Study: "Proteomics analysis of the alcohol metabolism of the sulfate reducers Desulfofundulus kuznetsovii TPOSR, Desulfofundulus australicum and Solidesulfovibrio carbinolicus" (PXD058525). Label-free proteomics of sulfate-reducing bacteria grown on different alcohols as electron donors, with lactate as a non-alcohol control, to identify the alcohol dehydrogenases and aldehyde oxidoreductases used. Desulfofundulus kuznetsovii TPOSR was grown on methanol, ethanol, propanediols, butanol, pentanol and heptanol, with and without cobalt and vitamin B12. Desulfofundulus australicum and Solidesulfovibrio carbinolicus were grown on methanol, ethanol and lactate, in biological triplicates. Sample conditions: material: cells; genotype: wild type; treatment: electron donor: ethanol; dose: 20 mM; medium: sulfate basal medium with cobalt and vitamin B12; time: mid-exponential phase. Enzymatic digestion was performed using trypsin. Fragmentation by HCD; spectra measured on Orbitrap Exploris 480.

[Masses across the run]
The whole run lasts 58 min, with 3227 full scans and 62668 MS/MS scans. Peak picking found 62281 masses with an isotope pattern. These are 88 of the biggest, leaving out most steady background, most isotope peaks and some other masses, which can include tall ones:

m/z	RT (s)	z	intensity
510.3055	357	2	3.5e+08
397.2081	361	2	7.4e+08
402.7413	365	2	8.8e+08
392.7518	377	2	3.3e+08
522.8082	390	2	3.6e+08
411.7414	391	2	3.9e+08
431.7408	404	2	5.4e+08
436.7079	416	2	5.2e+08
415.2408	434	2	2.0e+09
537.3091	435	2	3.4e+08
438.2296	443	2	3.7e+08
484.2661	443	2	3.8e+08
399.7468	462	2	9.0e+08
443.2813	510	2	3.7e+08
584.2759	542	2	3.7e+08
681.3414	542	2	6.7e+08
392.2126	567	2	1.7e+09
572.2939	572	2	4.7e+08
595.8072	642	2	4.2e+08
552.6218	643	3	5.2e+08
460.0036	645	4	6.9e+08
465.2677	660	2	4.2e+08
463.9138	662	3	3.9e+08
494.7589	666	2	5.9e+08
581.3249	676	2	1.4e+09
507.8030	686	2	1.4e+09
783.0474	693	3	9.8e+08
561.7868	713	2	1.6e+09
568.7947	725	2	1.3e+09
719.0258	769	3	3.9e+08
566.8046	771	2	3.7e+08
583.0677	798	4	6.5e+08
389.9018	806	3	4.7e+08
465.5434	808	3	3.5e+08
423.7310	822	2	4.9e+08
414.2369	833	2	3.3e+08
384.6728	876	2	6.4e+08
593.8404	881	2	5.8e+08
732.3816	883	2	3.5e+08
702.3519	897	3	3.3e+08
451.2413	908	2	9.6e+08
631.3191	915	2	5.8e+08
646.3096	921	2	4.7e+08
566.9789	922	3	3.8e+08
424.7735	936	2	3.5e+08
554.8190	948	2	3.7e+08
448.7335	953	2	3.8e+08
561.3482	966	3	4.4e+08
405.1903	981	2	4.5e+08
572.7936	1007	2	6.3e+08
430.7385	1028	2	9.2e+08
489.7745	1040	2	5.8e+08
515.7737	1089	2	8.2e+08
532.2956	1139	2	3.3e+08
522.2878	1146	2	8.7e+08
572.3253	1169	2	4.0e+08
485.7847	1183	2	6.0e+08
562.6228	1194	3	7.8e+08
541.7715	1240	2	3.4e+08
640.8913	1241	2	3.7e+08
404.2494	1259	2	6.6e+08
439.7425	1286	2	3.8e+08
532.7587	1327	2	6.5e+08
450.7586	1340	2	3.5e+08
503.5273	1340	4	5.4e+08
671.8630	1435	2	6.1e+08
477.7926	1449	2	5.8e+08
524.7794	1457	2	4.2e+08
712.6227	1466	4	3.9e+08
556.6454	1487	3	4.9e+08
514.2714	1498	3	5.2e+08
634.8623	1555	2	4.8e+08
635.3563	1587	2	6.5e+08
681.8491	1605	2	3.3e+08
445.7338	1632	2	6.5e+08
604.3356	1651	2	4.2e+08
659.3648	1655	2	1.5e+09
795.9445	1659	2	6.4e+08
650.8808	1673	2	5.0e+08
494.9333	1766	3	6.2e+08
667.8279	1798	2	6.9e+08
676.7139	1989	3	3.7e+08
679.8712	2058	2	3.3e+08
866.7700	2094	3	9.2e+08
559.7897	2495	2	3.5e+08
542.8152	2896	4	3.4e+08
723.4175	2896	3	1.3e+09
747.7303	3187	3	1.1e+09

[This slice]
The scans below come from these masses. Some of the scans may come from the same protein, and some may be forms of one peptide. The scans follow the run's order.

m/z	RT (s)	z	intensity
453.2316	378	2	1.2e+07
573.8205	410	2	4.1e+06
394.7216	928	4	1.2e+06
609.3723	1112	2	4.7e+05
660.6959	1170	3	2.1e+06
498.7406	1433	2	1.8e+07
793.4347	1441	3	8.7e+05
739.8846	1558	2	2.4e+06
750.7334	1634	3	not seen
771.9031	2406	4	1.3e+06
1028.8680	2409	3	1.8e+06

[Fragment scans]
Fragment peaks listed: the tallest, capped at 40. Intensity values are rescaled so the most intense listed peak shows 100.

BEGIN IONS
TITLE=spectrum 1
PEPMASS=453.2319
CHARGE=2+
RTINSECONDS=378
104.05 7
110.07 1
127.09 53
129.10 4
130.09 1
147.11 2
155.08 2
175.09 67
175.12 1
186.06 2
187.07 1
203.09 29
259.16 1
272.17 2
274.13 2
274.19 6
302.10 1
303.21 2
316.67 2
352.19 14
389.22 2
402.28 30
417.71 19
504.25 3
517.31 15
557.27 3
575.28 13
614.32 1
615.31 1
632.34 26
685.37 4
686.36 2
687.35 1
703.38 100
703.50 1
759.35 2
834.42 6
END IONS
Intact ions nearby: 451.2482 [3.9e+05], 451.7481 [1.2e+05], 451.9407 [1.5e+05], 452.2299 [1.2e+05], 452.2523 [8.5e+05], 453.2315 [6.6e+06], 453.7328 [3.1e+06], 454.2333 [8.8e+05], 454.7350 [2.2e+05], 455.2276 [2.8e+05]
Call: AMADDVRK
Probability: 0.99
From: Periplasmic chaperone PpiD (C3Y92_03140, A0A4P6HMG5, Solidesulfovibrio carbinolicus)
Peak annotations:
  147.11 y1 +K
  303.21 y2 +R
  402.28 y3 +V
  517.31 y4 +D
  259.16 y4^2
  632.34 y5 +D
  316.67 y5^2
  703.38 y6 +A
  352.19 y6^2
  834.42 y7 +M
  417.71 y7^2
  203.09 b2 +AM
  274.13 b3 +A
  759.35 b7
  129.10 y1-H2O
  130.09 y1-NH3
  614.32 y5-H2O
  615.31 y5-NH3
  685.37 y6-H2O
  175.09 a2
  187.07 int. AD
  302.10 int. ADD
  104.05 imm M

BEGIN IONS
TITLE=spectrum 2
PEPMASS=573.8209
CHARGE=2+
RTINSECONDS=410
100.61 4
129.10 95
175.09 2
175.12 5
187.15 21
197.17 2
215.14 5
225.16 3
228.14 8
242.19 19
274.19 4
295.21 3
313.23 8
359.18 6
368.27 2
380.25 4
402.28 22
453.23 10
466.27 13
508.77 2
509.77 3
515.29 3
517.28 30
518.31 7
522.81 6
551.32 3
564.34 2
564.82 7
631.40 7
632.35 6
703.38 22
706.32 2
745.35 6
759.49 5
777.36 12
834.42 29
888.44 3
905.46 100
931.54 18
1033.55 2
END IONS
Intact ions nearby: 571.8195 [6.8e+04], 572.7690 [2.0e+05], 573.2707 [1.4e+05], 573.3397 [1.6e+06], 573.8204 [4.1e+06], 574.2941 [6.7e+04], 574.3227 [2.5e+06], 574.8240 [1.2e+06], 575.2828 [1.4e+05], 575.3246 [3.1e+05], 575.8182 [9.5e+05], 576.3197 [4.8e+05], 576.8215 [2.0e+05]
Against scan 1, this peptide measures about 241.18 Da heavier. The peaks in common include that scan's y3, y6 and y7.
Call: LKAMADDVRK
Probability: 0.99
From: Periplasmic chaperone PpiD (C3Y92_03140, A0A4P6HMG5, Solidesulfovibrio carbinolicus)
Peak annotations:
  402.28 y3 +VRK
  703.38 y6 +ADD
  834.42 y7 +M
  905.46 y8 +A
  453.23 y8^2
  1033.55 y9 +K
  517.28 y9^2
  242.19 b2 +LK
  313.23 b3 +A
  745.35 b7
  129.10 y1-H2O
  508.77 y9-NH3^2
  225.16 b2-NH3
  295.21 b3-H2O

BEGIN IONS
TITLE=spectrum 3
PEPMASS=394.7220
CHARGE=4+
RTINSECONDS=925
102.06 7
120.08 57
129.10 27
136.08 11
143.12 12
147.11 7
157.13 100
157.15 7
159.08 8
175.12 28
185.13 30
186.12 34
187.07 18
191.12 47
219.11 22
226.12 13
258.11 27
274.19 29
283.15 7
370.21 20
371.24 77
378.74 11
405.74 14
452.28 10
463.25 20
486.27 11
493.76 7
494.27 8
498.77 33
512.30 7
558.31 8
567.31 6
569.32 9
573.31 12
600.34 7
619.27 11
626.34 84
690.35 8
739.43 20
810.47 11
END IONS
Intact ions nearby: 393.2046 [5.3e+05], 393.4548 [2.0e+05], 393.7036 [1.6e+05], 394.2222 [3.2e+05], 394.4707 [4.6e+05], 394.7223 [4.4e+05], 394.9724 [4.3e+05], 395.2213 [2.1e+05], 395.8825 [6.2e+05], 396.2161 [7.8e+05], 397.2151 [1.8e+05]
Call: AFALKKDEVSDPVR at M+1
Probability: 0.90
From: Periplasmic chaperone PpiD (C3Y92_03140, A0A4P6HMG5, Solidesulfovibrio carbinolicus)
Peak annotations:
  175.12 y1 +R
  274.19 y2 +V
  371.24 y3 +P
  186.12 y3^2
  486.27 y4 +D
  573.31 y5 +S
  219.11 b2 +AF
  191.12 a2
  102.06 imm E
  120.08 imm F

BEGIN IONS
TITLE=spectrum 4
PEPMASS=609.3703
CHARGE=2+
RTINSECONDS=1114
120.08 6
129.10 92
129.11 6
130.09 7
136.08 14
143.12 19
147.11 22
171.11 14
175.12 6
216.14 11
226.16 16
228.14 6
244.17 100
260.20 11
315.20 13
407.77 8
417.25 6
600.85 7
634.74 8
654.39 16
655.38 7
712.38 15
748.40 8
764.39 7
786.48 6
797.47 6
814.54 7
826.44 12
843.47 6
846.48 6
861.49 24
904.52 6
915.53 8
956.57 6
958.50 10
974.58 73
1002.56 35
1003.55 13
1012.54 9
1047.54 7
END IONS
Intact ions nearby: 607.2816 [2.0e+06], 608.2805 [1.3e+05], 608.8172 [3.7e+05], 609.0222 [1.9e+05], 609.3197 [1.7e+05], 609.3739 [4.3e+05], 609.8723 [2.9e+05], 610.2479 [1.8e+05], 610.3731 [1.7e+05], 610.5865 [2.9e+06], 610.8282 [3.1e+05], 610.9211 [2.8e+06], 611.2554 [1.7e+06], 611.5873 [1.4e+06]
Call: KGKDFATLIPK
Probability: 0.99
From: Periplasmic chaperone PpiD (C3Y92_03140, A0A4P6HMG5, Solidesulfovibrio carbinolicus)
Peak annotations:
  147.11 y1 +K
  244.17 y2 +P
  904.52 y8
  748.40 b7
  861.49 b8 +L
  974.58 b9 +I
  129.10 y1-H2O
  130.09 y1-NH3
  226.16 y2-H2O
  843.47 b8-H2O
  956.57 b9-H2O
  600.85 precursor-NH3^2
  120.08 imm F

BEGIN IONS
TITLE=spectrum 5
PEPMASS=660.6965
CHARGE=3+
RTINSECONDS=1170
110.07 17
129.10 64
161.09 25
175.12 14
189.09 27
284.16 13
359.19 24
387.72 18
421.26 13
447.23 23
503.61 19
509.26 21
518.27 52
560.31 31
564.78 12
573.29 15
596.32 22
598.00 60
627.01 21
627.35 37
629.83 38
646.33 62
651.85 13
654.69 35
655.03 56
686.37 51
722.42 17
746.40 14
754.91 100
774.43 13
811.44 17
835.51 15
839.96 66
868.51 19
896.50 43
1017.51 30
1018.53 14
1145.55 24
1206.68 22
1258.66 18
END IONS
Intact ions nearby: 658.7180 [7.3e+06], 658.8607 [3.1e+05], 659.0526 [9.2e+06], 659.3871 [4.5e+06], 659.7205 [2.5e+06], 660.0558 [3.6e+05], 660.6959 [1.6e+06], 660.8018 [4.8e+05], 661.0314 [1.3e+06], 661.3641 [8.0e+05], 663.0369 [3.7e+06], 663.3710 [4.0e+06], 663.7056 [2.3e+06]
Call: TSLGLHLIQGGEKQASGQR
Probability: 0.99
From: Periplasmic chaperone PpiD (C3Y92_03140, A0A4P6HMG5, Solidesulfovibrio carbinolicus)
Peak annotations:
  175.12 y1 +R
  447.23 y4 +SGQ
  518.27 y5 +A
  646.33 y6 +Q
  774.43 y7 +K
  387.72 y7^2
  1017.51 y10 +GGE
  509.26 y10^2
  573.29 y11^2 +Q
  1258.66 y12 +I
  629.83 y12^2
  686.37 y13^2 +L
  754.91 y14^2 +H
  811.44 y15^2 +L
  839.96 y16^2 +G
  560.31 y16^3
  896.50 y17^2 +L
  598.00 y17^3
  627.01 y18^3 +S
  189.09 b2 +TS
  359.19 b4 +LG
  722.42 b7 +LHL
  835.51 b8 +I
  564.78 y11-NH3^2
  746.40 y14-NH3^2
  284.16 b3-H2O
  161.09 a2
  654.69 precursor-H2O^3
  655.03 precursor-NH3^3
  421.26 int. LGLH
  110.07 imm H
  627.35 y18^3 isotope

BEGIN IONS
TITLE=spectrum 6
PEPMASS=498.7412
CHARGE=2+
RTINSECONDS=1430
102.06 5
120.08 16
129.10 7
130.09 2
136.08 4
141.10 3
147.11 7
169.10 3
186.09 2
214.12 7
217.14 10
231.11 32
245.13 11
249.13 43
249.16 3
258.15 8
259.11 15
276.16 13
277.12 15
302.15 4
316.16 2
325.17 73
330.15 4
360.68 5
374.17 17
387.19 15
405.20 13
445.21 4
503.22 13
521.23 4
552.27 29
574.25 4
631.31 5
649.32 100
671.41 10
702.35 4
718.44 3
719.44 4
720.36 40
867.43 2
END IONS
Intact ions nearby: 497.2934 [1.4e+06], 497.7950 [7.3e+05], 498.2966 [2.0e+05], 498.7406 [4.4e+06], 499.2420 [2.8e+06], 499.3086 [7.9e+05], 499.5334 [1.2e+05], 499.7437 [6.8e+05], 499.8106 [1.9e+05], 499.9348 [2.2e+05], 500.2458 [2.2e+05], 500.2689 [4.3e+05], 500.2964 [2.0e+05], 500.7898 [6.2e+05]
Call: EFAPFEEK
Probability: 0.99
From: Periplasmic chaperone PpiD (C3Y92_03140, A0A4P6HMG5, Solidesulfovibrio carbinolicus)
Peak annotations:
  147.11 y1 +K
  276.16 y2 +E
  405.20 y3 +E
  552.27 y4 +F
  649.32 y5 +P
  325.17 y5^2
  720.36 y6 +A
  360.68 y6^2
  867.43 y7 +F
  277.12 b2 +EF
  445.21 b4 +AP
  129.10 y1-H2O
  130.09 y1-NH3
  258.15 y2-H2O
  387.19 y3-H2O
  631.31 y5-H2O
  316.16 y5-H2O^2
  702.35 y6-H2O
  259.11 b2-H2O
  330.15 b3-H2O
  102.06 a1
  249.13 a2
  141.10 int. AP-CO
  169.10 int. AP
  217.14 int. PF-CO
  245.13 int. PF
  374.17 int. PFE
  503.22 int. PFEE
  120.08 imm F

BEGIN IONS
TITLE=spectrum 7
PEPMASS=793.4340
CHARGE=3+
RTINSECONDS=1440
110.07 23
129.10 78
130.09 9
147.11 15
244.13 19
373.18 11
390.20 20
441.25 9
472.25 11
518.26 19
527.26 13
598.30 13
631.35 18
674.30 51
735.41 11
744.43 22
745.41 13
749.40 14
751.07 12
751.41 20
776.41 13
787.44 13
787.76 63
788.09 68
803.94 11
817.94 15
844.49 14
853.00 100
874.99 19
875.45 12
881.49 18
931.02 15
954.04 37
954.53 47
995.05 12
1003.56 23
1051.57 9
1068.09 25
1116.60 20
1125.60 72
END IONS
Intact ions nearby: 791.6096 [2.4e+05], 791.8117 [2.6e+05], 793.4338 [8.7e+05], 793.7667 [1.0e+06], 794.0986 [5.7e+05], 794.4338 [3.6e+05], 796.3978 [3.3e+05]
Call: KDEVSDPVRTSLGLHLIQGGEK
Probability: 0.99
From: Periplasmic chaperone PpiD (C3Y92_03140, A0A4P6HMG5, Solidesulfovibrio carbinolicus)
Peak annotations:
  147.11 y1 +K
  390.20 y4 +GGE
  518.26 y5 +Q
  631.35 y6 +I
  744.43 y7 +L
  881.49 y8 +H
  441.25 y8^2
  853.00 y16^2
  954.04 y18^2 +SD
  1003.56 y19^2 +V
  1068.09 y20^2 +E
  1125.60 y21^2 +D
  244.13 b2 +KD
  373.18 b3 +E
  472.25 b4 +V
  674.30 b6 +SD
  749.40 b14^2
  817.94 b15^2 +H
  931.02 b17^2 +LI
  995.05 b18^2 +Q
  1116.60 b21^2 +GGE
  129.10 y1-H2O
  130.09 y1-NH3
  844.49 y16-NH3^2
  787.44 precursor-H2O^3
  787.76 precursor-NH3^3
  110.07 imm H

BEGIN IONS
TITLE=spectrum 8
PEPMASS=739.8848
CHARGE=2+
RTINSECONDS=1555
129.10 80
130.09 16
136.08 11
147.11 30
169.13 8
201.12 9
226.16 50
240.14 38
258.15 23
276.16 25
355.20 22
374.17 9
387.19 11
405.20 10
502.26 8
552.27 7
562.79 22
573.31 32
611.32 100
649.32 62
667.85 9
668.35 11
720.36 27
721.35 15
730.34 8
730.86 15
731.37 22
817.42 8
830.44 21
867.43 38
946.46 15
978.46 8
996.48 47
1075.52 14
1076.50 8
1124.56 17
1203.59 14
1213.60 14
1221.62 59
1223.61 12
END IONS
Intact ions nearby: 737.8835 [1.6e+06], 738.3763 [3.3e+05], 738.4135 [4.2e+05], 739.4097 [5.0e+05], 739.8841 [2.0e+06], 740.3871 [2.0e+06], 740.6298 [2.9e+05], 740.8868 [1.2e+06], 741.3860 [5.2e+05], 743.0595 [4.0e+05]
Compared with scan 6, the neutral mass is about 482.29 Da heavier. Recurring here: that scan's y1, y2, y3, y4, y5, y6 and y7.
Call: GSLPKEFAPFEEK
Probability: 0.99
From: Periplasmic chaperone PpiD (C3Y92_03140, A0A4P6HMG5, Solidesulfovibrio carbinolicus)
Peak annotations:
  147.11 y1 +K
  276.16 y2 +E
  405.20 y3 +E
  552.27 y4 +F
  649.32 y5 +P
  720.36 y6 +A
  867.43 y7 +F
  996.48 y8 +E
  1124.56 y9 +K
  562.79 y9^2
  1221.62 y10 +P
  611.32 y10^2
  667.85 y11^2 +L
  258.15 b3 +GSL
  355.20 b4 +P
  830.44 b8
  1203.59 b11 +PFE
  129.10 y1-H2O
  130.09 y1-NH3
  387.19 y3-H2O
  978.46 y8-H2O
  240.14 b3-H2O
  731.37 precursor-NH3^2
  201.12 int. SL
  226.16 int. PK
  573.31 int. PKEFA
  668.35 y11^2 isotope

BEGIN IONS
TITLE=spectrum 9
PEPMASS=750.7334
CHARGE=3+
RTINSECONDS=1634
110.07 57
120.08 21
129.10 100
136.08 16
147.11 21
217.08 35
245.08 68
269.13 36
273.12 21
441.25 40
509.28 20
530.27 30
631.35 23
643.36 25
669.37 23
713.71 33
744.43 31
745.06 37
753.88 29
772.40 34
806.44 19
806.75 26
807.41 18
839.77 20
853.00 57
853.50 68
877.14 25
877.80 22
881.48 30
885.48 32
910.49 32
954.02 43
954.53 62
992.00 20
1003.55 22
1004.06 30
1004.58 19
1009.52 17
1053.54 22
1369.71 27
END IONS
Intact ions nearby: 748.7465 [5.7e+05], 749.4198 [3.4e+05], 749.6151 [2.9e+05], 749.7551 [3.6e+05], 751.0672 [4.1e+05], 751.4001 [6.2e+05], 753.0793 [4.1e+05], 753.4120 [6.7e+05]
Compared with scan 7, this peptide measures about 128.10 Da lighter. The peaks in common include scan 7's y1, y6, y7, y8, y8^2, y16^2, y18^2 and y19^2. Moved by the same mass, divided by the ion's charge: scan 7's b3 to 245.08 (b2 here), b15^2 to 753.88 (b14^2 here).
Call: DEVSDPVRTSLGLHLIQGGEK
Probability: 0.90
From: Periplasmic chaperone PpiD (C3Y92_03140, A0A4P6HMG5, Solidesulfovibrio carbinolicus)
Peak annotations:
  147.11 y1 +K
  631.35 y6
  744.43 y7 +L
  881.48 y8 +H
  441.25 y8^2
  853.00 y16^2
  910.49 y17^2 +D
  954.02 y18^2 +S
  1003.55 y19^2 +V
  669.37 y19^3
  245.08 b2 +DE
  1369.71 b13
  753.88 b14^2 +H
  129.10 y1-H2O
  217.08 a2
  745.06 precursor-NH3^3
  110.07 imm H
  853.50 y16^2 isotope
  954.53 y18^2 isotope
  1004.06 y19^2 isotope

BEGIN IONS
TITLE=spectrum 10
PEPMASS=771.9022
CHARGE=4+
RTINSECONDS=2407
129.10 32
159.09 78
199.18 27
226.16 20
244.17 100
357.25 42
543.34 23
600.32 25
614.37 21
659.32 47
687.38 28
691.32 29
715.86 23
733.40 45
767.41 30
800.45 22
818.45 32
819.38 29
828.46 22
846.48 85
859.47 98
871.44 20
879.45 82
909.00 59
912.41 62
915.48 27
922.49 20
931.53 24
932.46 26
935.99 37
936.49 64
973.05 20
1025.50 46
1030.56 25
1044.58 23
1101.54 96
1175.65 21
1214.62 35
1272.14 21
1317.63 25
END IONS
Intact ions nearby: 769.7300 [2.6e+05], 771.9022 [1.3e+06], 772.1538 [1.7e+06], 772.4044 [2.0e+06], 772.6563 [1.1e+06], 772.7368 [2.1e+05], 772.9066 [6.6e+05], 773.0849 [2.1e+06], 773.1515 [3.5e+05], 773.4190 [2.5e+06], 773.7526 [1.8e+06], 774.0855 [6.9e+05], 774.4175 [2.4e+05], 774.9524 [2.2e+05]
Call: GKDFATLIPKDPTNSDGIIGEDWAWLPK
Probability: 0.90
From: Periplasmic chaperone PpiD (C3Y92_03140, A0A4P6HMG5, Solidesulfovibrio carbinolicus)
Peak annotations:
  244.17 y2 +PK
  357.25 y3 +L
  543.34 y4 +W
  614.37 y5 +A
  800.45 y6 +W
  915.48 y7 +D
  1101.54 y9 +GE
  1214.62 y10 +I
  733.40 b7
  846.48 b8 +I
  879.45 b17^2
  935.99 b18^2 +I
  129.10 y1-H2O
  226.16 y2-H2O
  828.46 b8-H2O
  767.41 precursor-H2O^4
  159.09 imm W
  936.49 b18^2 isotope

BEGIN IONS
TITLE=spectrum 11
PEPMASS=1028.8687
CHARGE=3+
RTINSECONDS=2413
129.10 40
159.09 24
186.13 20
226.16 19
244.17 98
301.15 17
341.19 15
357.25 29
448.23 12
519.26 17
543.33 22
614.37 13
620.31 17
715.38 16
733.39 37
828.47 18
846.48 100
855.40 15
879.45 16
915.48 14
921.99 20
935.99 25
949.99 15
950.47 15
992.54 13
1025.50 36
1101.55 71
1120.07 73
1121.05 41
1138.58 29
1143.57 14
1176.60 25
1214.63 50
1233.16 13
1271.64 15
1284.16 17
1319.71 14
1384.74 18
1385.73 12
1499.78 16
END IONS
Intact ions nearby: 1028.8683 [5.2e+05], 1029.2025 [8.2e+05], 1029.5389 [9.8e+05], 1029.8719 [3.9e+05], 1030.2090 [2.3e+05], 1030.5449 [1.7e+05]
The same neutral mass as scan 10, in a different charge state and at about the same time. The peaks in common include that scan's b18^2, y2, y3, y4, y5, y7, y9 and y10.
Call: GKDFATLIPKDPTNSDGIIGEDWAWLPK
Probability: 0.99
From: Periplasmic chaperone PpiD (C3Y92_03140, A0A4P6HMG5, Solidesulfovibrio carbinolicus)
Peak annotations:
  244.17 y2 +PK
  357.25 y3 +L
  543.33 y4 +W
  614.37 y5 +A
  915.48 y7 +DW
  1101.55 y9 +GE
  1214.63 y10 +I
  1499.78 y13 +DGI
  949.99 y17^2
  1120.07 y20^2 +PKD
  1176.60 y21^2 +I
  1233.16 y22^2 +L
  186.13 b2 +GK
  301.15 b3 +D
  448.23 b4 +F
  519.26 b5 +A
  620.31 b6 +T
  733.39 b7 +L
  846.48 b8 +I
  1384.74 b13
  879.45 b17^2
  935.99 b18^2 +I
  992.54 b19^2 +I
  1271.64 b24^2
  129.10 y1-H2O
  226.16 y2-H2O
  715.38 b7-H2O
  828.47 b8-H2O
  341.19 int. PKD
  159.09 imm W

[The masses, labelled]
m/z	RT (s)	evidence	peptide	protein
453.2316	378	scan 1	AMADDVRK	Periplasmic chaperone PpiD (A0A4P6HMG5)
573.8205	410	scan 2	LKAMADDVRK	Periplasmic chaperone PpiD (A0A4P6HMG5)
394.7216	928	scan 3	AFALKKDEVSDPVR at M+1	Periplasmic chaperone PpiD (A0A4P6HMG5)
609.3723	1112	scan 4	KGKDFATLIPK	Periplasmic chaperone PpiD (A0A4P6HMG5)
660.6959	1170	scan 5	TSLGLHLIQGGEKQASGQR	Periplasmic chaperone PpiD (A0A4P6HMG5)
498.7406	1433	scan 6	EFAPFEEK	Periplasmic chaperone PpiD (A0A4P6HMG5)
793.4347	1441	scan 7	KDEVSDPVRTSLGLHLIQGGEK	Periplasmic chaperone PpiD (A0A4P6HMG5)
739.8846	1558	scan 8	GSLPKEFAPFEEK	Periplasmic chaperone PpiD (A0A4P6HMG5)
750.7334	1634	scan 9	DEVSDPVRTSLGLHLIQGGEK	Periplasmic chaperone PpiD (A0A4P6HMG5)
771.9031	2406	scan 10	GKDFATLIPKDPTNSDGIIGEDWAWLPK	Periplasmic chaperone PpiD (A0A4P6HMG5)
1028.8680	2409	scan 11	GKDFATLIPKDPTNSDGIIGEDWAWLPK	Periplasmic chaperone PpiD (A0A4P6HMG5)

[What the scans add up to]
- Scans 1, 2, 3, 4, 5, 6, 7, 8, 9, 10 and 11: 10 peptides of Periplasmic chaperone PpiD (C3Y92_03140, A0A4P6HMG5, Solidesulfovibrio carbinolicus). These scans cover residues 292-375 of its 650 residues.